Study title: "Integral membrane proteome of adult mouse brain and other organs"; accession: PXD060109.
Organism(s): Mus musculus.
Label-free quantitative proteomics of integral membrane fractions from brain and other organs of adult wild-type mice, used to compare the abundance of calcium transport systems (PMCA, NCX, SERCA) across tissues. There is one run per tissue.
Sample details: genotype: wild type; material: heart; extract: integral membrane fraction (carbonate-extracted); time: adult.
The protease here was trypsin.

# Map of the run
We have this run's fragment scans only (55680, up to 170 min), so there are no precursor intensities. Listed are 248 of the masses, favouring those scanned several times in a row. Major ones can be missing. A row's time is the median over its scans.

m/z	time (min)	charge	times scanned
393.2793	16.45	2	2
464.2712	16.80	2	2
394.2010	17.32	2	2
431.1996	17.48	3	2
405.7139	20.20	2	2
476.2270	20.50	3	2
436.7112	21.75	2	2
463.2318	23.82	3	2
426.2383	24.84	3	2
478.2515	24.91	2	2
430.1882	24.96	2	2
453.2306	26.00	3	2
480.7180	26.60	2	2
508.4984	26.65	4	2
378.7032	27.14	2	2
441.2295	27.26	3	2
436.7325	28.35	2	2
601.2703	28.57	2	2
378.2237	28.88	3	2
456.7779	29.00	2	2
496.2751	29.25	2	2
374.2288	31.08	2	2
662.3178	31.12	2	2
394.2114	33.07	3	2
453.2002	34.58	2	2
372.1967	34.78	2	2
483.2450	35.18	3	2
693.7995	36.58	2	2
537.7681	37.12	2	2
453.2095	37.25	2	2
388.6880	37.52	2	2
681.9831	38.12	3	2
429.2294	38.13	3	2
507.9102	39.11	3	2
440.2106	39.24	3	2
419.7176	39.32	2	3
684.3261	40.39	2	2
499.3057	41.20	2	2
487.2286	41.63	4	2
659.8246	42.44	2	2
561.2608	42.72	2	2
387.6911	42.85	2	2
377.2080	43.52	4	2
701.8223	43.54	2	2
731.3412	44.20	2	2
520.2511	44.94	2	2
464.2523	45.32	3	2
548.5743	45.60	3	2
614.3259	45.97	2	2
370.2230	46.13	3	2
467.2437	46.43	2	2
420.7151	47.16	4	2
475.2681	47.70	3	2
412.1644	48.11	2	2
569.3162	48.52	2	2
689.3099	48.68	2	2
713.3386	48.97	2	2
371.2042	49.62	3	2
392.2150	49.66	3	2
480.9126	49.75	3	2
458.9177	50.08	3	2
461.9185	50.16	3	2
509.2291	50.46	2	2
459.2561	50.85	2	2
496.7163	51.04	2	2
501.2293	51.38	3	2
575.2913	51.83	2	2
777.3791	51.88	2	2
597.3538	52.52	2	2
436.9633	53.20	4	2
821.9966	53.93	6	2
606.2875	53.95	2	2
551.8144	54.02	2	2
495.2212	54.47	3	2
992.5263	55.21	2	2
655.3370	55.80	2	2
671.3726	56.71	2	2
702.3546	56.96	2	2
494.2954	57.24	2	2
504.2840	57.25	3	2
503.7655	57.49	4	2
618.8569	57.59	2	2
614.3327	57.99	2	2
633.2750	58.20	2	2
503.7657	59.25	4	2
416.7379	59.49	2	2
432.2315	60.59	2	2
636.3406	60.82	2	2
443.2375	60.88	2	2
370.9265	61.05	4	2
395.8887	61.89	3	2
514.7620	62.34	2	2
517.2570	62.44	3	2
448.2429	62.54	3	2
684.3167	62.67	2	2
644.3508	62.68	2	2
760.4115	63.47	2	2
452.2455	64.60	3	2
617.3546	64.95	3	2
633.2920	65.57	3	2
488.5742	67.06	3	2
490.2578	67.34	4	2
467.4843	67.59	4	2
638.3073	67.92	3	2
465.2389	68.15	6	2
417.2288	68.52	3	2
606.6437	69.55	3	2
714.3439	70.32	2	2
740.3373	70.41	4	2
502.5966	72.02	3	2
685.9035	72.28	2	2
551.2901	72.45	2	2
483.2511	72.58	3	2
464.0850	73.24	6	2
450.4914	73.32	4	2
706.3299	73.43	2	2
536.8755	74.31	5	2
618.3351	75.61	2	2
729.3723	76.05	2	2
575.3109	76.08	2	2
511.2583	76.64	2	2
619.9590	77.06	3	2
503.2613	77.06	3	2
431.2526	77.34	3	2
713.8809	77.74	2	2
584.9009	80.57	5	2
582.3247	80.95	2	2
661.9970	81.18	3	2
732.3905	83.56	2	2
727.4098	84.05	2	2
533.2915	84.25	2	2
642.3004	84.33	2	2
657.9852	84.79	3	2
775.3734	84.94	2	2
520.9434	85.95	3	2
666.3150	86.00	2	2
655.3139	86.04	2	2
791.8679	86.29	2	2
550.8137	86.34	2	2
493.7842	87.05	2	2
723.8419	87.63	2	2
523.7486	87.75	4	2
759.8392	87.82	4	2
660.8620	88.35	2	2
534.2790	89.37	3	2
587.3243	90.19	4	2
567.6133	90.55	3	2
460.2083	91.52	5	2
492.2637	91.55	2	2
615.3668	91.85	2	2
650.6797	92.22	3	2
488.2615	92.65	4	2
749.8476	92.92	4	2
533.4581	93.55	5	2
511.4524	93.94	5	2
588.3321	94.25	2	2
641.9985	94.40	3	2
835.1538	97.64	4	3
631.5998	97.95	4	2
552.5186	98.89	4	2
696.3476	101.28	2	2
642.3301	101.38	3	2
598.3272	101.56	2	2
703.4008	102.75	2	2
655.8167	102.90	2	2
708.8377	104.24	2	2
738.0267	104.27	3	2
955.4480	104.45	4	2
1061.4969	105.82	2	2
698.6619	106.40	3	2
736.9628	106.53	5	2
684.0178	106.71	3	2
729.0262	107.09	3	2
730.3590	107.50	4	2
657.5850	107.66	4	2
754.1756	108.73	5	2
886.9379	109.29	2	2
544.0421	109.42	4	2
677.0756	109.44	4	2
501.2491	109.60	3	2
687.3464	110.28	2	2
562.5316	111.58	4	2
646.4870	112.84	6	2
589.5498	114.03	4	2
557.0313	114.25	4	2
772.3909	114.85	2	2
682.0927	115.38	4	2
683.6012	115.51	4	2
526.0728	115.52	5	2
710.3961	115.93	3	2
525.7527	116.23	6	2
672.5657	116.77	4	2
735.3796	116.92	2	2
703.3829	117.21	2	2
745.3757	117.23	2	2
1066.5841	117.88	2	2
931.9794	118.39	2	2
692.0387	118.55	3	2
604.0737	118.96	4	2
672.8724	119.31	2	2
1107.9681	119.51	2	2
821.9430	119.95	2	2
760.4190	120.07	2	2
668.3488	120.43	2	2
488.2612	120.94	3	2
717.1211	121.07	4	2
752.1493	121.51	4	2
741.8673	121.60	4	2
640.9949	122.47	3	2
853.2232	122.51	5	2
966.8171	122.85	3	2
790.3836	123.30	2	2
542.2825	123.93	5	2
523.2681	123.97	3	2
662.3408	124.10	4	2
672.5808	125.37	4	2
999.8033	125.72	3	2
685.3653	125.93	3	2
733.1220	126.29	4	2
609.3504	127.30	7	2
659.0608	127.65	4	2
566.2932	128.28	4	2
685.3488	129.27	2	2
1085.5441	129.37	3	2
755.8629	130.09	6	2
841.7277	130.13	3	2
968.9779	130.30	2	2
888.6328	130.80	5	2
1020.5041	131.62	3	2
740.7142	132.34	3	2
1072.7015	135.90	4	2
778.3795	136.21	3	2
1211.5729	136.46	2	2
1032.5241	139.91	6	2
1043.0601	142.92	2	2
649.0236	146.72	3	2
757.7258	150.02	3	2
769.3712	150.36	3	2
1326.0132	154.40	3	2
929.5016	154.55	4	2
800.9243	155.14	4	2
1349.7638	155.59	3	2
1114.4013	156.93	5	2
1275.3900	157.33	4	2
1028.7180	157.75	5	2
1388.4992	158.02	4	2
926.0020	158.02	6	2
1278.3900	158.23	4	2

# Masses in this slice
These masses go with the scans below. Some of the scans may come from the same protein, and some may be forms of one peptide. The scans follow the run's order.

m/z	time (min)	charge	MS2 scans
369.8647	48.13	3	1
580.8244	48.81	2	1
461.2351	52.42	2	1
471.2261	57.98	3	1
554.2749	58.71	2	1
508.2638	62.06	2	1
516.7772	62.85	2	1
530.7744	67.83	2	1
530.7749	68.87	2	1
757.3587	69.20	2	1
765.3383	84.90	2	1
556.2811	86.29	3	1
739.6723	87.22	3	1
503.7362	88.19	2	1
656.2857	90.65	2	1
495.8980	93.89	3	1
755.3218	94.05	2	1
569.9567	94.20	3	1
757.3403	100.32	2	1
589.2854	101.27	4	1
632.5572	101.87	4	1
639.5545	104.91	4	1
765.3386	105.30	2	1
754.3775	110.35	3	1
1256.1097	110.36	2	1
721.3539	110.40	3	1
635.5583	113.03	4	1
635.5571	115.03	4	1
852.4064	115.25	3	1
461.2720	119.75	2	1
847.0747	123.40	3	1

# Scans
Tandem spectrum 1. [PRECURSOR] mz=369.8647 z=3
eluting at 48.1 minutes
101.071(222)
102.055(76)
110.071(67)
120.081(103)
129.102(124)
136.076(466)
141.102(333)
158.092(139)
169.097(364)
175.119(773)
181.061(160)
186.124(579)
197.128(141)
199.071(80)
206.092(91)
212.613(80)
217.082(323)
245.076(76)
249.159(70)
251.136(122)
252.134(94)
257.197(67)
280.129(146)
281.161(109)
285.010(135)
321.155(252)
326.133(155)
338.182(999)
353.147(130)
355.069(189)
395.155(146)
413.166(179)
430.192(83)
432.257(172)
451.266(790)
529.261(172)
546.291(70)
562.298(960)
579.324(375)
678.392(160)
Proposed peptide: DEK[Carbamidomethyl]VQLYR
Confidence in the match: good
Source protein: Cytochrome c oxidase subunit 4 isoform 1, mitochondrial (Cox4i1, P19783)
Matched peaks: 101.071 imm Q; 102.055 imm E; 136.076 imm Y; 158.092 y1-NH3; 175.119 y1; 217.082 a2; 245.076 b2; 321.155 y2-NH3; 338.182 y2; 413.166 b3-NH3; 430.192 b3; 432.257 y6²⁺; 451.266 y3; 529.261 b4; 562.298 y4-NH3; 579.324 y4; 678.392 y5

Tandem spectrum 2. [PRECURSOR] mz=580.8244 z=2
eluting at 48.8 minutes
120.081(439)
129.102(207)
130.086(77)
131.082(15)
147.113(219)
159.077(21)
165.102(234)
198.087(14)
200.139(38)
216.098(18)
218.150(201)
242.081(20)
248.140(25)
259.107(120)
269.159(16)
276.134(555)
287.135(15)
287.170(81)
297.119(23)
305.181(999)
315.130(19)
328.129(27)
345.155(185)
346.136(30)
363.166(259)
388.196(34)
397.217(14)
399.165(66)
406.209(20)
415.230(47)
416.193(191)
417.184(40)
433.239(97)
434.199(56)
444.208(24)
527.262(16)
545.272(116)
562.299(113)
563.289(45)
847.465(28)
Proposed peptide: KANPIQGFSAK
Confidence in the match: firm
Source protein: Cytochrome c oxidase subunit 4 isoform 1, mitochondrial (Cox4i1, P19783)
Matched peaks: 120.081 imm F; 129.102 y1-H2O; 130.086 y1-NH3; 131.082 int SA-CO; 147.113 y1; 159.077 int SA; 200.139 b2; 218.150 y2; 287.170 y3-H2O; 305.181 y3; 363.166 int GFSA; 415.230 y8-H2O²⁺; 847.465 y8

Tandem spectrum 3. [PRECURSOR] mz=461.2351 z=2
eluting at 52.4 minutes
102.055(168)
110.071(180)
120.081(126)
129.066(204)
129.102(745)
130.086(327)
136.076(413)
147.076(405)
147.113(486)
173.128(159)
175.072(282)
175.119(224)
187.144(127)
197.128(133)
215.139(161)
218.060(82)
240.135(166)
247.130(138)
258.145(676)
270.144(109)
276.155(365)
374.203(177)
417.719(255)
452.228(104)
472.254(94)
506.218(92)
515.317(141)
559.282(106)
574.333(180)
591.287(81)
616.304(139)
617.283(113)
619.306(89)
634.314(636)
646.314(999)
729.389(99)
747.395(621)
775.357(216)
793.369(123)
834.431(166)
Proposed peptide: SSLSRDEK
Confidence in the match: firm
Source protein: Cytochrome c oxidase subunit 4 isoform 1, mitochondrial (Cox4i1, P19783)
Matched peaks: 102.055 imm E; 129.102 y1-H2O; 130.086 y1-NH3; 147.076 a2; 147.113 y1; 175.072 b2; 258.145 y2-H2O; 270.144 b3-H2O; 276.155 y2; 374.203 y6²⁺; 417.719 y7²⁺; 452.228 p-H2O²⁺; 472.254 int LSRD; 616.304 y5-H2O; 617.283 y5-NH3; 634.314 y5; 646.314 b6; 729.389 y6-H2O; 747.395 y6; 775.357 b7; 834.431 y7

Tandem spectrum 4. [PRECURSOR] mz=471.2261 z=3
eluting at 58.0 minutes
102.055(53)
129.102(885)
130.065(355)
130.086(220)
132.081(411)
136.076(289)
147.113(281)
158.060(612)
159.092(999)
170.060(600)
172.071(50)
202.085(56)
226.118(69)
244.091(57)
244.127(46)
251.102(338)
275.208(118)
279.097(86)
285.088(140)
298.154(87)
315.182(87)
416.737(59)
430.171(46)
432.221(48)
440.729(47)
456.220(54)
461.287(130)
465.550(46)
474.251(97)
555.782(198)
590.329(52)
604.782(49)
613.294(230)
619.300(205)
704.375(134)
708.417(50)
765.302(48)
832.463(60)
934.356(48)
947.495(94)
Proposed peptide: WDYDKNEWKK
Confidence in the match: firm
Source protein: Cytochrome c oxidase subunit 4 isoform 1, mitochondrial (Cox4i1, P19783)
Matched peaks: 102.055 imm E; 129.102 y1-H2O; 130.086 y1-NH3; 136.076 imm Y; 147.113 y1; 159.092 imm W; 244.091 int NE; 244.127 int DK; 251.102 int DY-CO; 275.208 y2; 279.097 int DY; 315.182 int WK; 416.737 y6²⁺; 430.171 int NEW; 461.287 y3; 465.550 p-NH3³⁺; 474.251 y7²⁺; 555.782 y8²⁺; 590.329 y4; 604.782 y9-NH3²⁺; 613.294 y9²⁺; 704.375 y5; 832.463 y6; 934.356 b7-NH3; 947.495 y7

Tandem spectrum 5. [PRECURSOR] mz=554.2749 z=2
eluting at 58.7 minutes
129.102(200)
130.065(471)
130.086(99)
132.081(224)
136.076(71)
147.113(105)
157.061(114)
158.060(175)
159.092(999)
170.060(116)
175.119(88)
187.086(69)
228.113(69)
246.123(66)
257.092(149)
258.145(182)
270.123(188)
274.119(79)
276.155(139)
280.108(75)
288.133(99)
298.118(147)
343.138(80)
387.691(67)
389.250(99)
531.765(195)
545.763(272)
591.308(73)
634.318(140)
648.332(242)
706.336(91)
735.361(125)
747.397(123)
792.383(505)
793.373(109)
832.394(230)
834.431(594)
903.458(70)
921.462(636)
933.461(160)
Against scan 3, the neutral mass is about 186.08 Da heavier. The peaks in common include that scan's y1, y2, y5, y6 and y7. Shifted by that mass: that scan's b6 to 832.394 (b7 here).
Proposed peptide: WSSLSRDEK
Confidence in the match: firm
Source protein: Cytochrome c oxidase subunit 4 isoform 1, mitochondrial (Cox4i1, P19783)
Matched peaks: 129.102 y1-H2O; 130.086 y1-NH3; 147.113 y1; 159.092 imm W; 246.123 a2; 258.145 y2-H2O; 274.119 b2; 276.155 y2; 343.138 b3-H2O; 545.763 p-NH3²⁺; 634.318 y5; 747.397 y6; 832.394 b7; 834.431 y7; 903.458 y8-H2O; 921.462 y8

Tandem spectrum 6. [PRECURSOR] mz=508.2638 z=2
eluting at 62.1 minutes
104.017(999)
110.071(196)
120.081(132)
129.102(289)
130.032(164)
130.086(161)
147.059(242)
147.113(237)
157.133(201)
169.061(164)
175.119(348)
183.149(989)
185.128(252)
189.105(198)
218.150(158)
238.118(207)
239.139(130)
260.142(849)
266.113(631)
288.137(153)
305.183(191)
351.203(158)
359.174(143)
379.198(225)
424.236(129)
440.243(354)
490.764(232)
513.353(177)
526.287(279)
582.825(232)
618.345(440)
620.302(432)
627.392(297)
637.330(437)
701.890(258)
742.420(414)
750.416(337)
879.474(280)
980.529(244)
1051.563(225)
Against scan 2, the neutral mass is about 145.12 Da lighter. The peaks in common include that scan's y1, y2 and y3.
Proposed peptide: AN[Ammonia-loss]PIQGFSAK
Confidence in the match: fair
Source protein: Cytochrome c oxidase subunit 4 isoform 1, mitochondrial (Cox4i1, P19783), if the peptide is right
Matched peaks: 120.081 imm F; 129.102 y1-H2O; 130.086 y1-NH3; 147.113 y1; 169.061 b2; 218.150 y2; 238.118 a3; 266.113 b3; 305.183 y3; 351.203 a4; 379.198 b4; 424.236 y8²⁺; 620.302 y6-NH3; 637.330 y6; 750.416 y7

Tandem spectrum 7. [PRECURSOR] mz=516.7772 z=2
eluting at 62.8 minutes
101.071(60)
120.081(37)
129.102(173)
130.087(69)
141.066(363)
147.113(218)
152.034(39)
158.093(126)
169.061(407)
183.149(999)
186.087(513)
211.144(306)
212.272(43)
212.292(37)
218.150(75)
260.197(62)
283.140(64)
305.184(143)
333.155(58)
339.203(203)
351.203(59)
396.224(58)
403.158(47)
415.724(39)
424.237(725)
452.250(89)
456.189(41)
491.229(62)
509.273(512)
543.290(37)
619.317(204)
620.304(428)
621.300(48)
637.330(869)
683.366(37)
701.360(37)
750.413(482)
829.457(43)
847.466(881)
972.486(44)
Compared with scan 2, the neutral mass is about 128.09 Da lighter. Shared peaks include that scan's y1, y2, y3 and y8.
Proposed peptide: ANPIQGFSAK
Confidence in the match: firm
Source protein: Cytochrome c oxidase subunit 4 isoform 1, mitochondrial (Cox4i1, P19783)
Matched peaks: 101.071 imm Q; 120.081 imm F; 129.102 y1-H2O; 130.087 y1-NH3; 147.113 y1; 158.093 a2; 169.061 b2-NH3; 183.149 int PI-CO; 186.087 b2; 211.144 int PI; 218.150 y2; 283.140 b3; 305.184 y3; 333.155 int QGF; 339.203 int PIQ; 396.224 b4; 415.724 y8-NH3²⁺; 424.237 y8²⁺; 452.250 y4; 509.273 y5; 543.290 int PIQGF; 619.317 y6-H2O; 620.304 y6-NH3; 637.330 y6; 750.413 y7; 829.457 y8-H2O; 847.466 y8

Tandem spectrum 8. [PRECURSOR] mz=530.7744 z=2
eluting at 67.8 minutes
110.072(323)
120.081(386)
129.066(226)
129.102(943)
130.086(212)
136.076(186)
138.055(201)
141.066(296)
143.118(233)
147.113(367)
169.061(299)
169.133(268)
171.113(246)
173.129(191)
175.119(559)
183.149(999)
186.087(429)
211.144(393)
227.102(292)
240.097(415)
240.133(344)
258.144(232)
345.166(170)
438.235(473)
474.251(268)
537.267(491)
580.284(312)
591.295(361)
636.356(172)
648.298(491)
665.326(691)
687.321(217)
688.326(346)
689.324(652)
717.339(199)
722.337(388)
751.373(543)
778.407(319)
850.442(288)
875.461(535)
Compared with scan 7, this peptide measures about 27.99 Da heavier. The peaks in common include that scan's b2 and y1. Shifted by that mass, divided by the ion's charge: scan 7's y5 to 537.267, y6 to 665.326, y7 to 778.407, y8 to 875.461, y8²⁺ to 438.235.
Proposed peptide: ANPIQGFS[Formyl]AK
Confidence in the match: good
Source protein: Cytochrome c oxidase subunit 4 isoform 1, mitochondrial (Cox4i1, P19783)
Matched peaks: 120.081 imm F; 129.102 y1-H2O; 130.086 y1-NH3; 147.113 y1; 169.061 b2-NH3; 186.087 b2; 438.235 y8²⁺; 537.267 y5; 648.298 y6-NH3; 665.326 y6; 778.407 y7; 875.461 y8

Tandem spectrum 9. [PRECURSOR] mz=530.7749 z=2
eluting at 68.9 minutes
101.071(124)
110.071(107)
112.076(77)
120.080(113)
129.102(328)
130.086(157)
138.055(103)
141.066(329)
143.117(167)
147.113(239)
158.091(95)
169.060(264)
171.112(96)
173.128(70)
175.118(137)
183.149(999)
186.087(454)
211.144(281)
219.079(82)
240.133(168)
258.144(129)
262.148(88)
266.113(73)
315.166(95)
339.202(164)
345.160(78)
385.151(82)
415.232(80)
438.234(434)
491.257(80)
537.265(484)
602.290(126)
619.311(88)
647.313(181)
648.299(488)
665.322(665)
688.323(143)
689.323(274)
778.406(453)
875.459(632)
The same precursor as scan 8. Recurring here: that scan's b2, y1, y5, y6, y7, y8 and y8²⁺.
Proposed peptide: ANPIQGFS[Formyl]AK
Confidence in the match: good
Source protein: Cytochrome c oxidase subunit 4 isoform 1, mitochondrial (Cox4i1, P19783)
Matched peaks: 101.071 imm Q; 120.080 imm F; 129.102 y1-H2O; 130.086 y1-NH3; 147.113 y1; 158.091 a2; 169.060 b2-NH3; 183.149 int PI-CO; 186.087 b2; 211.144 int PI; 266.113 b3-NH3; 315.166 y3-H2O; 339.202 int PIQ; 438.234 y8²⁺; 537.265 y5; 647.313 y6-H2O; 648.299 y6-NH3; 665.322 y6; 778.406 y7; 875.459 y8

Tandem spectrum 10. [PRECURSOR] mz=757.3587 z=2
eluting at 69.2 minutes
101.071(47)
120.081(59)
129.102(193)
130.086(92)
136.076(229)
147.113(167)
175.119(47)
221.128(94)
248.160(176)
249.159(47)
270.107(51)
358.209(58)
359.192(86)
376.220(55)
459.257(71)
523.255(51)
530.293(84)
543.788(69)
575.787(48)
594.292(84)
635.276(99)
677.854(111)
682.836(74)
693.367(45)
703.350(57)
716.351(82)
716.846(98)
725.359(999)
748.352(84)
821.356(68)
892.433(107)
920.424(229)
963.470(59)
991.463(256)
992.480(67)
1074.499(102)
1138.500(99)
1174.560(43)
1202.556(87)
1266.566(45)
Proposed peptide: TFDRDWVAM[Oxidation]QTK
Confidence in the match: firm
Source protein: Cytochrome c oxidase subunit 4 isoform 1, mitochondrial (Cox4i1, P19783)
Matched peaks: 101.071 imm Q; 120.081 imm F; 129.102 y1-H2O; 130.086 y1-NH3; 147.113 y1; 221.128 a2; 248.160 y2; 358.209 y3-H2O; 359.192 y3-NH3; 376.220 y3; 459.257 y4-CH4SO; 523.255 y4; 530.293 y5-CH4SO; 543.788 y9-CH4SO²⁺; 575.787 y9²⁺; 594.292 y5; 635.276 b5; 693.367 y6; 725.359 p-CH4SO²⁺; 748.352 p-H2O²⁺; 821.356 b6; 892.433 a7; 920.424 b7; 963.470 a8; 991.463 b8; 1074.499 b9-CH4SO; 1138.500 b9; 1202.556 b10-CH4SO; 1266.566 b10

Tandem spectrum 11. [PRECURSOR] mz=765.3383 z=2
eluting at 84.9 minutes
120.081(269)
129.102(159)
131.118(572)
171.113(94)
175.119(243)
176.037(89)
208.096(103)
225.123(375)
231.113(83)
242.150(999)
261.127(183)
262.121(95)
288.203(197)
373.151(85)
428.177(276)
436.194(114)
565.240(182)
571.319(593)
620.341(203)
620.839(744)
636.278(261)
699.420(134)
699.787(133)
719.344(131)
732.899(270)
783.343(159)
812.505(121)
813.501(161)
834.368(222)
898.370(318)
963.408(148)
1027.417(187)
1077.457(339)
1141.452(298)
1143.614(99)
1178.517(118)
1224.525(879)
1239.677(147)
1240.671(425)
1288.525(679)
Proposed peptide: IQFNES[Formyl]FAEM[Oxidation]NR
Confidence in the match: good
Source protein: Cytochrome c oxidase subunit 4 isoform 1, mitochondrial (Cox4i1, P19783)
Matched peaks: 120.081 imm F; 175.119 y1; 225.123 b2-NH3; 242.150 b2; 436.194 y3; 565.240 y4; 636.278 y5; 699.787 y11-H2O²⁺; 719.344 y6-CH4SO; 783.343 y6; 834.368 y7-CH4SO; 898.370 y7; 1027.417 y8; 1077.457 b9-NH3; 1141.452 y9; 1224.525 y10-CH4SO; 1288.525 y10

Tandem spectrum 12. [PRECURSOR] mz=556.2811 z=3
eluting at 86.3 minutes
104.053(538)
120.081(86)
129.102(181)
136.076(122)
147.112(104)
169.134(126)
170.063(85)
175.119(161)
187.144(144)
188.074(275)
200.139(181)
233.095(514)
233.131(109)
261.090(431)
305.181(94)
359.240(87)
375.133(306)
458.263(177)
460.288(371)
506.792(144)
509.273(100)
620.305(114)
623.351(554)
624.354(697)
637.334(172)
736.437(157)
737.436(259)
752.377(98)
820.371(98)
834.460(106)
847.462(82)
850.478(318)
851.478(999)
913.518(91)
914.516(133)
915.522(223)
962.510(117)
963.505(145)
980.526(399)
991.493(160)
Against scan 2, this peptide measures about 506.19 Da heavier. Recurring here: that scan's y1, y3 and y8.
Proposed peptide: MLDM[Oxidation]KANPIQGFSAK
Confidence in the match: fair
Alternative assignments: M[Oxidation]LDMKANPIQGFSAK (speculative)
Same sequence; the site is what is uncertain.
Source protein: Cytochrome c oxidase subunit 4 isoform 1, mitochondrial (Cox4i1, P19783)
Matched peaks under the best match: 104.053 imm M; 120.081 imm F; 129.102 y1-H2O; 147.112 y1; 200.139 y2-H2O; 305.181 y3; 509.273 y5; 620.305 y6-NH3; 637.334 y6; 820.371 b7; 847.462 y8

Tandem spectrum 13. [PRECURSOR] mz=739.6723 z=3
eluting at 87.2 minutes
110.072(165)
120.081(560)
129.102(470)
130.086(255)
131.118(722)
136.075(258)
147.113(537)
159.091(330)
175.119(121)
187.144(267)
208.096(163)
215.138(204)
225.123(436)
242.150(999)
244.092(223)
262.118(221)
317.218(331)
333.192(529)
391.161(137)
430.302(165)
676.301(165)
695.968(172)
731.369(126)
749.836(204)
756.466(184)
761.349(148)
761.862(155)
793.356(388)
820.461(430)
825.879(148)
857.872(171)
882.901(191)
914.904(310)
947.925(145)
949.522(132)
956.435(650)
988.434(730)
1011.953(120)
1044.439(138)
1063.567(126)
Proposed peptide: IQFNESFAEM[Oxidation]NRGTNEWK
Confidence in the match: good
Source protein: Cytochrome c oxidase subunit 4 isoform 1, mitochondrial (Cox4i1, P19783)
Matched peaks: 120.081 imm F; 129.102 y1-H2O; 130.086 y1-NH3; 147.113 y1; 159.091 imm W; 225.123 b2-NH3; 242.150 b2; 244.092 int NE; 262.118 int FN; 333.192 y2; 391.161 int FNE; 676.301 y11²⁺; 749.836 y12²⁺; 793.356 y13²⁺; 825.879 y14-CH4SO²⁺; 857.872 y14²⁺; 882.901 y15-CH4SO²⁺; 914.904 y15²⁺; 956.435 y16-CH4SO²⁺; 988.434 y16²⁺

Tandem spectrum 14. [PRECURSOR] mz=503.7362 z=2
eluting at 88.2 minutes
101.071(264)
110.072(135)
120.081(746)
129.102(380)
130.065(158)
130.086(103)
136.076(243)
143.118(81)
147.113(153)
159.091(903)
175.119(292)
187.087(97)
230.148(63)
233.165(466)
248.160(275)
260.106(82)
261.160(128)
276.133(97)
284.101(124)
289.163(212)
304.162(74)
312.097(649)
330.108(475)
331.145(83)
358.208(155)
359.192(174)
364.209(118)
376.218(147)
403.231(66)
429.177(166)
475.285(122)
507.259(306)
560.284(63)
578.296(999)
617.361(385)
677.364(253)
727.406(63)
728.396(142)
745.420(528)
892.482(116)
Relative to scan 10, this peptide measures about 507.25 Da lighter. Recurring here: that scan's y1, y2 and y3.
Proposed peptide: [Formyl]-DWVAMQTK
Confidence in the match: good
Source protein: Cytochrome c oxidase subunit 4 isoform 1, mitochondrial (Cox4i1, P19783)
Matched peaks: 101.071 imm Q; 129.102 y1-H2O; 130.086 y1-NH3; 147.113 y1; 159.091 imm W; 230.148 y2-H2O; 248.160 y2; 260.106 int MQ; 312.097 b2-H2O; 330.108 b2; 331.145 int AMQ; 358.208 y3-H2O; 359.192 y3-NH3; 376.218 y3; 429.177 b3; 507.259 y4; 560.284 y5-H2O; 578.296 y5; 677.364 y6

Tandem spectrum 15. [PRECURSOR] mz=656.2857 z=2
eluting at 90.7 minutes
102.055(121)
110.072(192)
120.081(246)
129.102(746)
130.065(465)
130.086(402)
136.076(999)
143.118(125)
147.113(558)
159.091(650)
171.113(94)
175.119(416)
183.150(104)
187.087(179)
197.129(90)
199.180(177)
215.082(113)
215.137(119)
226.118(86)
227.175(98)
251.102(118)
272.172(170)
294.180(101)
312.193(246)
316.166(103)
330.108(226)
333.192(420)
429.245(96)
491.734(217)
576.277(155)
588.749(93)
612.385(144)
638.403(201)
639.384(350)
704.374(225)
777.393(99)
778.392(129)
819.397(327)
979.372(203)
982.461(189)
Proposed peptide: [Formyl]-WDYDKNEWK
Confidence in the match: good
Source protein: Cytochrome c oxidase subunit 4 isoform 1, mitochondrial (Cox4i1, P19783)
Matched peaks: 102.055 imm E; 129.102 y1-H2O; 130.086 y1-NH3; 136.076 imm Y; 147.113 y1; 159.091 imm W; 187.087 a1; 215.082 b1; 316.166 y2-NH3; 330.108 b2; 333.192 y2; 491.734 y7²⁺; 576.277 y4; 704.374 y5; 819.397 y6; 979.372 b7; 982.461 y7

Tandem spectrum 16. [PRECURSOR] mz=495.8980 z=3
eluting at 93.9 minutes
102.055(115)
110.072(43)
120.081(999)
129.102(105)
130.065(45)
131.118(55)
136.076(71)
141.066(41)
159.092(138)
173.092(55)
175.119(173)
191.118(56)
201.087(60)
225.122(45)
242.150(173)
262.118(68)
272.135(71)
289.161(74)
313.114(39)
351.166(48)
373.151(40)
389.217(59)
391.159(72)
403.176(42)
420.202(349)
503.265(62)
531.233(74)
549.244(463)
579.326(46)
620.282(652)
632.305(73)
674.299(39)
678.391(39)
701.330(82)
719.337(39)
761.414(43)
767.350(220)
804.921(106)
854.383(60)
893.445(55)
Compared with scan 11, this peptide measures about 43.99 Da lighter. Recurring here: that scan's b2 and y1. Moved by the same mass: scan 11's y7 to 854.383.
Proposed peptide: IQFNESFAEMNR
Confidence in the match: firm
Source protein: Cytochrome c oxidase subunit 4 isoform 1, mitochondrial (Cox4i1, P19783)
Matched peaks: 102.055 imm E; 120.081 imm F; 173.092 int AE-CO; 175.119 y1; 201.087 int AE; 225.122 b2-NH3; 242.150 b2; 262.118 int FN; 272.135 y2-NH3; 289.161 y2; 373.151 int FNE-H2O; 389.217 b3; 391.159 int FNE; 403.176 y3-NH3; 420.202 y3; 503.265 b4; 531.233 y4-H2O; 549.244 y4; 620.282 y5; 632.305 b5; 701.330 b6-H2O; 719.337 b6; 767.350 y6; 854.383 y7

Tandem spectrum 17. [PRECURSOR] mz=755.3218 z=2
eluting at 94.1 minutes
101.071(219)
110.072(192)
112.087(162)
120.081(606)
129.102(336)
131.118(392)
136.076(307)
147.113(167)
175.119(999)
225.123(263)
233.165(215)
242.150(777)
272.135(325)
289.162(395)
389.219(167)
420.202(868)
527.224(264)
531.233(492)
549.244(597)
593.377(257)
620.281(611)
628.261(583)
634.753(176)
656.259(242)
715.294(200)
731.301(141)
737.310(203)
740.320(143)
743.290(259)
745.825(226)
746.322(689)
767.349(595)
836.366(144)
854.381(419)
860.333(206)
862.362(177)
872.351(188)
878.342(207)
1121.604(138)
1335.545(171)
Relative to scan 16, this peptide measures about 23.96 Da heavier. The peaks in common include scan 16's b3, y1, y2, y3, y4, y5, y6 and y7. Moved by the same mass: scan 16's b5 to 656.259, b6 to 743.290.
Proposed peptide: IQFNESFAEMNR, carrying an aluminium ion in place of three protons (+23.958 Da) at an undetermined site
Confidence in the match: good
Source protein: Cytochrome c oxidase subunit 4 isoform 1, mitochondrial (Cox4i1, P19783)
Matched peaks: 101.071 imm Q; 112.087 imm R-NH3; 120.081 imm F; 175.119 y1; 225.123 b2-NH3; 242.150 b2; 272.135 y2-NH3; 289.162 y2; 389.219 b3; 420.202 y3; 531.233 y4-H2O; 549.244 y4; 620.281 y5; 628.261 a5; 634.753 y10²⁺; 656.259 b5; 715.294 a6; 743.290 b6; 746.322 p-H2O²⁺; 767.349 y6; 836.366 y7-H2O; 854.381 y7; 872.351 b7-H2O

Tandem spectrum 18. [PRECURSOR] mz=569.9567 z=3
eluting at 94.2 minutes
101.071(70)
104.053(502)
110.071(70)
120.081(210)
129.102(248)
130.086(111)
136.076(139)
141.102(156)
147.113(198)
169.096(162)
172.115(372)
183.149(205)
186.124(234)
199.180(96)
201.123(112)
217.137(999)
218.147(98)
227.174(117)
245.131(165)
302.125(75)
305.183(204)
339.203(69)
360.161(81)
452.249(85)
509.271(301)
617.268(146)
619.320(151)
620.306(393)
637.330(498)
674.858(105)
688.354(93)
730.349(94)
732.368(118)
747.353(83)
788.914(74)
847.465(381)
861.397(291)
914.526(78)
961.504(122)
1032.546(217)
Relative to scan 2, this peptide measures about 547.21 Da heavier. The peaks in common include that scan's y1, y2, y3 and y8. Shifted by that mass: that scan's b2 to 747.353 (b6 here).
Proposed peptide: MLDMK[Carbamidomethyl]ANPIQGFSAK
Confidence in the match: fair
Source protein: Cytochrome c oxidase subunit 4 isoform 1, mitochondrial (Cox4i1, P19783), if the peptide is right
Matched peaks: 101.071 imm Q; 104.053 imm M; 120.081 imm F; 129.102 y1-H2O; 130.086 y1-NH3; 147.113 y1; 201.123 y2-NH3; 217.137 a2; 218.147 y2; 245.131 b2; 305.183 y3; 339.203 int PIQ; 360.161 b3; 452.249 y4; 509.271 y5; 619.320 y6-H2O; 620.306 y6-NH3; 637.330 y6; 674.858 y12²⁺; 732.368 y13²⁺; 747.353 b6; 788.914 y14²⁺; 847.465 y8; 861.397 b7; 961.504 y9; 1032.546 y10

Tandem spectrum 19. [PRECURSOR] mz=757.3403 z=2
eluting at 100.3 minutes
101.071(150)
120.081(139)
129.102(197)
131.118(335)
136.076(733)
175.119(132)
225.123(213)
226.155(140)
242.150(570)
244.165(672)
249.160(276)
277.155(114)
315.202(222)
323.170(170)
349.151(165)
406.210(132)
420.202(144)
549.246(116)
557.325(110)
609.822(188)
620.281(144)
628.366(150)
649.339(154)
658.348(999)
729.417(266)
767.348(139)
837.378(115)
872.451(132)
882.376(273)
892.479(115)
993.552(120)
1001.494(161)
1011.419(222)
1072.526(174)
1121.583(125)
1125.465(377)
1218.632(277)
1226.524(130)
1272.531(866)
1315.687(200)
Relative to scan 11, this peptide measures about 16.00 Da lighter. The peaks in common include scan 11's b2 and y1. Moved by the same mass: scan 11's y3 to 420.202, y4 to 549.246, y5 to 620.281, y6 to 767.348, y7 to 882.376.
Proposed peptide: IQFNES[Formyl]FAEMNR
Confidence in the match: good
Source protein: Cytochrome c oxidase subunit 4 isoform 1, mitochondrial (Cox4i1, P19783)
Matched peaks: 101.071 imm Q; 120.081 imm F; 175.119 y1; 225.123 b2-NH3; 242.150 b2; 420.202 y3; 549.246 y4; 620.281 y5; 767.348 y6; 882.376 y7; 1011.419 y8; 1125.465 y9; 1272.531 y10

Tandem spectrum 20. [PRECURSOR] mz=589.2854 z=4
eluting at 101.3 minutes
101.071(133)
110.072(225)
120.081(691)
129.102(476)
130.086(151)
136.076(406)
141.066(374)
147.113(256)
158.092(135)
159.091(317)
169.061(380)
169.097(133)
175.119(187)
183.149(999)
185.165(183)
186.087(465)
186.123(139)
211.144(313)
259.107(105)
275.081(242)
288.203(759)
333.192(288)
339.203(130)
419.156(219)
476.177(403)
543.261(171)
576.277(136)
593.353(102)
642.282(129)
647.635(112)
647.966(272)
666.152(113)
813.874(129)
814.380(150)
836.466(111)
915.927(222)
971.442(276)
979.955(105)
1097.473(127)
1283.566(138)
Against scan 15, this peptide measures about 1042.56 Da heavier. Recurring here: scan 15's y1, y2 and y4.
Proposed peptide: ANPIQGFSAK[Carbamidomethyl]WDYDKNEWK
Confidence in the match: fair
Source protein: Cytochrome c oxidase subunit 4 isoform 1, mitochondrial (Cox4i1, P19783), if the peptide is right
Matched peaks: 101.071 imm Q; 120.081 imm F; 129.102 y1-H2O; 130.086 y1-NH3; 136.076 imm Y; 147.113 y1; 158.092 a2; 159.091 imm W; 169.061 b2-NH3; 183.149 int PI-CO; 186.087 b2; 211.144 int PI; 333.192 y2; 339.203 int PIQ; 576.277 y4; 642.282 y9²⁺; 813.874 y12²⁺; 814.380 y12²⁺ M+1; 915.927 y14²⁺; 971.442 y15-NH3²⁺; 979.955 y15²⁺; 1283.566 y9

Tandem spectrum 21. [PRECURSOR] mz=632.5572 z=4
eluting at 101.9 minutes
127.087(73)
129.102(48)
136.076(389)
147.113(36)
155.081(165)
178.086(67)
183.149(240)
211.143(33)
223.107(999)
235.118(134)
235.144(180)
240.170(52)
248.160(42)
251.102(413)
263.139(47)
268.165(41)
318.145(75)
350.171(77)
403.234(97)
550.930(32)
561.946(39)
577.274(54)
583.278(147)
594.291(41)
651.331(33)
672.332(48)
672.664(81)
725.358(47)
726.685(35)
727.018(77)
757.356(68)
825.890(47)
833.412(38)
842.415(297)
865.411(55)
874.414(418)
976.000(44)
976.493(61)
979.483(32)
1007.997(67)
Against scan 10, this peptide measures about 1013.50 Da heavier. Shared peaks include scan 10's y1, y2 and y5.
Proposed peptide: SYVYGPIPHTFDRDWVAM[Oxidation]QTK
Confidence in the match: firm
Source protein: Cytochrome c oxidase subunit 4 isoform 1, mitochondrial (Cox4i1, P19783)
Matched peaks: 127.087 int GP-CO; 129.102 y1-H2O; 136.076 imm Y; 147.113 y1; 155.081 int GP; 183.149 int PI-CO; 211.143 int PI; 223.107 a2; 235.118 int PH; 235.144 int YV-CO; 248.160 y2; 251.102 b2; 263.139 int YV; 268.165 int GPI; 318.145 int YGP; 350.171 b3; 550.930 y13³⁺; 583.278 y14³⁺; 594.291 y5; 672.332 y17³⁺; 672.664 y17³⁺ M+1; 725.358 y12-CH4SO²⁺; 726.685 y18³⁺; 727.018 y18³⁺ M+1; 757.356 y12²⁺; 825.890 y13²⁺; 842.415 y14-CH4SO²⁺; 865.411 y14-H2O²⁺; 874.414 y14²⁺; 976.000 y17-CH4SO²⁺; 976.493 y17-CH4SO²⁺ M+1; 979.483 y16²⁺; 1007.997 y17²⁺

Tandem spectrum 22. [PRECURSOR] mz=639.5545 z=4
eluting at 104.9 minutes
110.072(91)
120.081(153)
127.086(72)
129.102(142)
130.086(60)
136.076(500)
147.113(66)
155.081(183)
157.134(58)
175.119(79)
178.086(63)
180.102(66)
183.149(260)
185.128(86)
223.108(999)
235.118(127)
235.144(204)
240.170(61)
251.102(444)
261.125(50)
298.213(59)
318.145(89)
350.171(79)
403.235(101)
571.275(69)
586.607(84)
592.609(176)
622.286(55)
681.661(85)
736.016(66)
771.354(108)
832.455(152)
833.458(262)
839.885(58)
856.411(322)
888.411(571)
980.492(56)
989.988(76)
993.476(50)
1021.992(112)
Proposed peptide: SYVYGPIPHTFDRDWVAM[Oxidation]QT[Formyl]K
Confidence in the match: speculative
Source protein: Cytochrome c oxidase subunit 4 isoform 1, mitochondrial (Cox4i1, P19783), if the peptide is right
Matched peaks: 110.072 imm H; 120.081 imm F; 127.086 int GP-CO; 129.102 y1-H2O; 130.086 y1-NH3; 136.076 imm Y; 147.113 y1; 155.081 int GP; 223.108 a2; 235.118 int PH; 251.102 b2; 318.145 int YGP; 350.171 b3; 592.609 y14³⁺; 622.286 y5; 681.661 y17³⁺; 736.016 y18³⁺; 771.354 y12²⁺; 839.885 y13²⁺; 856.411 y14-CH4SO²⁺; 888.411 y14²⁺; 989.988 y17-CH4SO²⁺; 993.476 y16²⁺; 1021.992 y17²⁺

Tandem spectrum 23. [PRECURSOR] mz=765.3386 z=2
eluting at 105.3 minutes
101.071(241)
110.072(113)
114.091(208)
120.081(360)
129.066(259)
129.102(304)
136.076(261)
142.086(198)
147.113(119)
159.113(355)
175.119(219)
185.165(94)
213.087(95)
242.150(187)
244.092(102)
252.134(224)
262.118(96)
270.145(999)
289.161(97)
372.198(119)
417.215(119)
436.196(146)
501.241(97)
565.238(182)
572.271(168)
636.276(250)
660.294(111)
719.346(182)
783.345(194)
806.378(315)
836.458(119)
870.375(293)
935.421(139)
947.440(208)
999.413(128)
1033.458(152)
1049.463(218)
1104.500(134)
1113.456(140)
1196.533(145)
The same precursor as scan 11, but 20 min later. A modification may sit on another residue here, which would move the fragments between the two sites. Shared peaks include scan 11's y1, y3, y4, y5 and y6.
Proposed peptide: [Formyl]-IQFNESFAEM[Oxidation]NR
Confidence in the match: good
Source protein: Cytochrome c oxidase subunit 4 isoform 1, mitochondrial (Cox4i1, P19783)
Matched peaks: 101.071 imm Q; 114.091 a1; 120.081 imm F; 142.086 b1; 175.119 y1; 242.150 a2; 244.092 int NE; 252.134 b2-H2O; 262.118 int FN; 270.145 b2; 289.161 y2; 372.198 y3-CH4SO; 417.215 b3; 436.196 y3; 501.241 y4-CH4SO; 565.238 y4; 636.276 y5; 660.294 b5; 719.346 y6-CH4SO; 783.345 y6; 806.378 y7-CH4SO; 870.375 y7; 935.421 y8-CH4SO; 999.413 y8; 1049.463 y9-CH4SO; 1113.456 y9; 1196.533 y10-CH4SO

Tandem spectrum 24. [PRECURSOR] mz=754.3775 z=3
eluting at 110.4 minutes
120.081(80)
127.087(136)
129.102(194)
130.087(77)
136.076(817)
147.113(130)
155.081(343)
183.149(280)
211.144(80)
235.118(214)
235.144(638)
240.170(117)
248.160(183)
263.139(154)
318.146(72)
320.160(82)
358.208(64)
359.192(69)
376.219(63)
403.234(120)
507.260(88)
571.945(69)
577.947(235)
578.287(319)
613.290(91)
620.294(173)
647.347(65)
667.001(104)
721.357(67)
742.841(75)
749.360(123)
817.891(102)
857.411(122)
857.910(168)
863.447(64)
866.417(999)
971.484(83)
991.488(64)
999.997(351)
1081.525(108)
Relative to scan 10, the neutral mass is about 747.41 Da heavier. Shared peaks include that scan's y1, y2 and y3.
Proposed peptide: VYGPIPHTFDRDWVAMQTK
Confidence in the match: firm
Source protein: Cytochrome c oxidase subunit 4 isoform 1, mitochondrial (Cox4i1, P19783)
Matched peaks: 120.081 imm F; 127.087 int GP-CO; 129.102 y1-H2O; 130.087 y1-NH3; 136.076 imm Y; 147.113 y1; 155.081 int GP; 183.149 int PI-CO; 211.144 int PI; 235.118 int PH; 235.144 a2; 248.160 y2; 263.139 b2; 318.146 int YGP; 320.160 b3; 358.208 y3-H2O; 359.192 y3-NH3; 376.219 y3; 507.260 y4; 667.001 y17³⁺; 721.357 y18³⁺; 749.360 y12²⁺; 817.891 y13²⁺; 857.411 y14-H2O²⁺; 857.910 y14-NH3²⁺; 863.447 y7; 866.417 y14²⁺; 971.484 y16²⁺; 991.488 y17-NH3²⁺; 999.997 y17²⁺; 1081.525 y18²⁺

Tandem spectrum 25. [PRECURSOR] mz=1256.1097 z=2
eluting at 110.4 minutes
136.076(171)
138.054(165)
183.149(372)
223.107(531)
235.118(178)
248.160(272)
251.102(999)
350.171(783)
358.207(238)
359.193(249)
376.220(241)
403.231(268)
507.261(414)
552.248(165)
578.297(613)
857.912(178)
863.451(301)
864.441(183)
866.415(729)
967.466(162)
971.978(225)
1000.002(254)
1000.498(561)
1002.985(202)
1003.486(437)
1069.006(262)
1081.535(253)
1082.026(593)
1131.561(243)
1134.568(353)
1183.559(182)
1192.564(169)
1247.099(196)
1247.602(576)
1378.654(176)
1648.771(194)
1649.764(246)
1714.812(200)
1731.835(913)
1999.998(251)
Against scan 21, this peptide measures about 15.99 Da lighter. Shared peaks include that scan's b2, b3 and y2. Shifted by that mass, divided by the ion's charge: scan 21's y5 to 578.297, y14²⁺ to 866.415, y17²⁺ to 1000.002.
Proposed peptide: SYVYGPIPHTFDRDWVAMQTK
Confidence in the match: firm
Source protein: Cytochrome c oxidase subunit 4 isoform 1, mitochondrial (Cox4i1, P19783)
Matched peaks: 136.076 imm Y; 223.107 a2; 235.118 int PH; 248.160 y2; 251.102 b2; 350.171 b3; 358.207 y3-H2O; 359.193 y3-NH3; 376.220 y3; 507.261 y4; 552.248 b5-H2O; 578.297 y5; 857.912 y14-NH3²⁺; 863.451 y7; 866.415 y14²⁺; 967.466 b16²⁺; 1000.002 y17²⁺; 1000.498 y17²⁺ M+1; 1002.985 b17²⁺; 1003.486 b17²⁺ M+1; 1081.535 y18²⁺; 1134.568 y9; 1247.099 p-H2O²⁺; 1247.602 p-NH3²⁺; 1378.654 y11-H2O; 1648.771 b14; 1649.764 b14 M+1; 1714.812 y14-NH3; 1731.835 y14

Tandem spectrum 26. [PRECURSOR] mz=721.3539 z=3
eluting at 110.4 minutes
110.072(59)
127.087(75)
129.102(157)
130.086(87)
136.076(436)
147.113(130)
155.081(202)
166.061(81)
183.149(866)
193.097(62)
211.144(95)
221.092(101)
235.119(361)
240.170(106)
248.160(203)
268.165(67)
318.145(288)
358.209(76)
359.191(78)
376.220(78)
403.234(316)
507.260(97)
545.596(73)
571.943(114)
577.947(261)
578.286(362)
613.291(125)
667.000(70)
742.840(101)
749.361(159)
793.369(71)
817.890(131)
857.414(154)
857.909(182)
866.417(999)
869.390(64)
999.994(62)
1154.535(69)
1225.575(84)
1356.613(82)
Relative to scan 24, this peptide measures about 99.07 Da lighter. The peaks in common include scan 24's y2, y3, y4, y12²⁺, y13²⁺, y14²⁺, y17²⁺ and y17³⁺. Shifted by that mass: that scan's b3 to 221.092 (b2 here).
Proposed peptide: YGPIPHTFDRDWVAMQTK
Confidence in the match: firm
Source protein: Cytochrome c oxidase subunit 4 isoform 1, mitochondrial (Cox4i1, P19783)
Matched peaks: 110.072 imm H; 127.087 int GP-CO; 129.102 y1-H2O; 130.086 y1-NH3; 136.076 imm Y; 147.113 y1; 155.081 int GP; 183.149 int PI-CO; 193.097 a2; 211.144 int PI; 221.092 b2; 235.119 int PH; 248.160 y2; 268.165 int GPI; 318.145 b3; 358.209 y3-H2O; 359.191 y3-NH3; 376.220 y3; 507.260 y4; 667.000 y17³⁺; 749.361 y12²⁺; 817.890 y13²⁺; 857.414 y14-H2O²⁺; 857.909 y14-NH3²⁺; 866.417 y14²⁺; 999.994 y17²⁺

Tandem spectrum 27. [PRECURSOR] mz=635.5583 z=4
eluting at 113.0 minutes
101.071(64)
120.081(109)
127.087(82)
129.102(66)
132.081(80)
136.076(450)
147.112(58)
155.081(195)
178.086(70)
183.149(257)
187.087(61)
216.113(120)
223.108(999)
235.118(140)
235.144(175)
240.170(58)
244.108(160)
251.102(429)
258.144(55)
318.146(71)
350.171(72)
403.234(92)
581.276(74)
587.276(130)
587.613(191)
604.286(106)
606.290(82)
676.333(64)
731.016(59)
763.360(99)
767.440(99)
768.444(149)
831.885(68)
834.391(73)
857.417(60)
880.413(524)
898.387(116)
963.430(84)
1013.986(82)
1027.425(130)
Proposed peptide: SYVYGPIPHTFDRDWVAMQT[Formyl]K
Confidence in the match: tentative
Source protein: Cytochrome c oxidase subunit 4 isoform 1, mitochondrial (Cox4i1, P19783), if the peptide is right
Matched peaks: 101.071 imm Q; 120.081 imm F; 127.087 int GP-CO; 129.102 y1-H2O; 136.076 imm Y; 147.112 y1; 155.081 int GP; 223.108 a2; 235.118 int PH; 251.102 b2; 258.144 y2-H2O; 318.146 int YGP; 350.171 b3; 587.276 y14³⁺; 587.613 y14³⁺ M+1; 606.290 y5; 676.333 y17³⁺; 763.360 y12²⁺; 831.885 y13²⁺; 880.413 y14²⁺; 1013.986 y17²⁺

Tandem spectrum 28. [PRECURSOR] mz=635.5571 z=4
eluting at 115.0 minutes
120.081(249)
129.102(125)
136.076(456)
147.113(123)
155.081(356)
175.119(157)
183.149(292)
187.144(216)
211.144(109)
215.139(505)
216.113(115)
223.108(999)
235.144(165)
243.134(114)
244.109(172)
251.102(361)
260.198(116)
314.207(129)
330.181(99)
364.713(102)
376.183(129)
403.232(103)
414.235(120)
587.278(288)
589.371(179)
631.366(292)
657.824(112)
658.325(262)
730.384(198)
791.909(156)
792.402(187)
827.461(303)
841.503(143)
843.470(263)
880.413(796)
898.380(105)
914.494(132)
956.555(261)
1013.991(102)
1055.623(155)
Proposed peptide: SYVYGPIPHT[Formyl]FDRDWVAMQTK
Confidence in the match: speculative
Alternative assignments: SYVYGPIPHTFDRDWVAMQT[Formyl]K (speculative)
Same sequence; the site is what is uncertain.
Source protein: Cytochrome c oxidase subunit 4 isoform 1, mitochondrial (Cox4i1, P19783), if the peptide is right
Matched peaks under the best match: 120.081 imm F; 129.102 y1-H2O; 136.076 imm Y; 147.113 y1; 223.108 a2; 251.102 b2; 330.181 y6-H2O²⁺; 587.278 y14³⁺; 880.413 y14²⁺; 1013.991 y17²⁺

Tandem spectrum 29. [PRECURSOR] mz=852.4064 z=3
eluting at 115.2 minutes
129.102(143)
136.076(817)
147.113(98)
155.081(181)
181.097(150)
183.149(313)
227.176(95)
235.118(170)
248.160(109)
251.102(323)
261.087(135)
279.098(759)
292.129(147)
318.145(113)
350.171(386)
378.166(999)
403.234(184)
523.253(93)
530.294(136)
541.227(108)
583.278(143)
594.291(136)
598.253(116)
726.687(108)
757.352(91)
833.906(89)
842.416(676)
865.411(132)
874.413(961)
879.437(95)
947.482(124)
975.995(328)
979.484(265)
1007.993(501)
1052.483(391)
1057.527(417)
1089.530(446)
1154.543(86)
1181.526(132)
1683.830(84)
Relative to scan 21, this peptide measures about 28.00 Da heavier. Recurring here: scan 21's y1, y2, y5, y12²⁺, y14²⁺, y16²⁺, y17²⁺ and y18³⁺. Shifted by that mass: scan 21's b2 to 279.098, b3 to 378.166.
Proposed peptide: [Formyl]-SYVYGPIPHTFDRDWVAM[Oxidation]QTK
Confidence in the match: fair
Alternative assignments: S[Formyl]YVYGPIPHTFDRDWVAM[Oxidation]QTK (speculative)
Same sequence; the site is what is uncertain.
Source protein: Cytochrome c oxidase subunit 4 isoform 1, mitochondrial (Cox4i1, P19783)
Matched peaks under the best match: 129.102 y1-H2O; 136.076 imm Y; 147.113 y1; 155.081 int GP; 235.118 int PH; 248.160 y2; 251.102 a2; 261.087 b2-H2O; 279.098 b2; 318.145 int YGP; 350.171 a3; 378.166 b3; 523.253 y4; 530.294 y5-CH4SO; 541.227 b4; 594.291 y5; 598.253 b5; 726.687 y18³⁺; 757.352 y12²⁺; 842.416 y14-CH4SO²⁺; 865.411 y14-H2O²⁺; 874.413 y14²⁺; 879.437 y7; 947.482 y16-CH4SO²⁺; 975.995 y17-CH4SO²⁺; 979.484 y16²⁺; 1007.993 y17²⁺; 1057.527 y18-CH4SO²⁺; 1089.530 y18²⁺; 1683.830 y14-CH4SO

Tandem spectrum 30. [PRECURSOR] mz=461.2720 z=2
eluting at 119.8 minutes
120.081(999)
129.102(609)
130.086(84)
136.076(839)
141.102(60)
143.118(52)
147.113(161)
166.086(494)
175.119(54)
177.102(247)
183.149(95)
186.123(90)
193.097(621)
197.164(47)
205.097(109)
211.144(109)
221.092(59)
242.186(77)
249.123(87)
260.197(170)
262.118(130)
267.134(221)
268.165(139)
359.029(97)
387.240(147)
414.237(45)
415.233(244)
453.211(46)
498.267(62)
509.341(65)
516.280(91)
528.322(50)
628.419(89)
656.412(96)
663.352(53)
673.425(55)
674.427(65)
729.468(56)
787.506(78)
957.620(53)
Proposed peptide: unassigned

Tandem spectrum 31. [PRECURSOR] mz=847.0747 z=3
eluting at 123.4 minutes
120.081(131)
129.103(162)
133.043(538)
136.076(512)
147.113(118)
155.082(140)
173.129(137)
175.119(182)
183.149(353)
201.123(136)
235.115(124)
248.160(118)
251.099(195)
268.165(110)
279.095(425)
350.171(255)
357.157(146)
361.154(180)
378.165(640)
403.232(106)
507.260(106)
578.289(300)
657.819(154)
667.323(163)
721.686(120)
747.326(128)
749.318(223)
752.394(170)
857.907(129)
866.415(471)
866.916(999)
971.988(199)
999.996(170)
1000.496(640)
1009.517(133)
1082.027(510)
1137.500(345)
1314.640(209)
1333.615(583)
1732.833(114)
Proposed peptide: S[Formyl]YVYGPIPHTFDRDWVAMQTK
Confidence in the match: speculative
Alternative assignments: [Formyl]-SYVYGPIPHTFDRDWVAMQTK (speculative)
Same sequence; the site is what is uncertain.
Source protein: Cytochrome c oxidase subunit 4 isoform 1, mitochondrial (Cox4i1, P19783), if the peptide is right
Matched peaks under the best match: 120.081 imm F; 129.103 y1-H2O; 136.076 imm Y; 147.113 y1; 248.160 y2; 268.165 int GPI; 279.095 b2; 350.171 a3; 361.154 int MQT; 378.165 b3; 507.260 y4; 857.907 y14-NH3²⁺; 866.415 y14²⁺; 999.996 y17²⁺

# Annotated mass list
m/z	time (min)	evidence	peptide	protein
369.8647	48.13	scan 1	DEK[Carbamidomethyl]VQLYR	Cox4i1
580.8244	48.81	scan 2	KANPIQGFSAK	Cox4i1
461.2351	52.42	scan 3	SSLSRDEK	Cox4i1
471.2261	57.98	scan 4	WDYDKNEWKK	Cox4i1
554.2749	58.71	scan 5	WSSLSRDEK	Cox4i1
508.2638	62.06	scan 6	AN[Ammonia-loss]PIQGFSAK (uncertain)	Cox4i1, if the peptide is right
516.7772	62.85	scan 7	ANPIQGFSAK	Cox4i1
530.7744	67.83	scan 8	ANPIQGFS[Formyl]AK	Cox4i1
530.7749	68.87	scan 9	ANPIQGFS[Formyl]AK	Cox4i1
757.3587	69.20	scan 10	TFDRDWVAM[Oxidation]QTK	Cox4i1
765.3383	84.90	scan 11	IQFNES[Formyl]FAEM[Oxidation]NR	Cox4i1
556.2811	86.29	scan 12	MLDM[Oxidation]KANPIQGFSAK (site uncertain)	Cox4i1
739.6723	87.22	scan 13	IQFNESFAEM[Oxidation]NRGTNEWK	Cox4i1
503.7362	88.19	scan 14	[Formyl]-DWVAMQTK	Cox4i1
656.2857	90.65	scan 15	[Formyl]-WDYDKNEWK	Cox4i1
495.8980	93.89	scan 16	IQFNESFAEMNR	Cox4i1
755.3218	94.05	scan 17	IQFNESFAEMNR and an aluminium ion in place of three protons (+23.958 Da), position not fixed by the fragments	Cox4i1
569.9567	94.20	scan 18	MLDMK[Carbamidomethyl]ANPIQGFSAK (uncertain)	Cox4i1, if the peptide is right
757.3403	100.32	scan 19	IQFNES[Formyl]FAEMNR	Cox4i1
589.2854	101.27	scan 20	ANPIQGFSAK[Carbamidomethyl]WDYDKNEWK (uncertain)	Cox4i1, if the peptide is right
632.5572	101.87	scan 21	SYVYGPIPHTFDRDWVAM[Oxidation]QTK	Cox4i1
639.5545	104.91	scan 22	SYVYGPIPHTFDRDWVAM[Oxidation]QT[Formyl]K (only a guess)	Cox4i1, if the peptide is right
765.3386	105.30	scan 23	[Formyl]-IQFNESFAEM[Oxidation]NR	Cox4i1
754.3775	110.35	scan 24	VYGPIPHTFDRDWVAMQTK	Cox4i1
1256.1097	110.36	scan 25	SYVYGPIPHTFDRDWVAMQTK	Cox4i1
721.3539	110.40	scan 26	YGPIPHTFDRDWVAMQTK	Cox4i1
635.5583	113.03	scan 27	SYVYGPIPHTFDRDWVAMQT[Formyl]K (only a guess)	Cox4i1, if the peptide is right
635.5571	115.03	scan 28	SYVYGPIPHT[Formyl]FDRDWVAMQTK (only a guess)	Cox4i1, if the peptide is right
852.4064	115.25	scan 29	[Formyl]-SYVYGPIPHTFDRDWVAM[Oxidation]QTK (site uncertain)	Cox4i1
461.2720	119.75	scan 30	unlabelled	-
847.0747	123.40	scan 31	S[Formyl]YVYGPIPHTFDRDWVAMQTK (only a guess)	Cox4i1, if the peptide is right

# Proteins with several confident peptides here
- Scans 1, 2, 3, 4, 5, 7, 8, 9, 10, 11, 12, 13, 14, 15, 16, 17, 19, 21, 23, 24, 25, 26 and 29: 15 peptides of Cytochrome c oxidase subunit 4 isoform 1, mitochondrial (Cox4i1, P19783). These scans cover residues 70-101, 123-143 and 145-169 of its 169 residues. Scans 6, 18, 20, 22, 27, 28 and 31 may belong here too.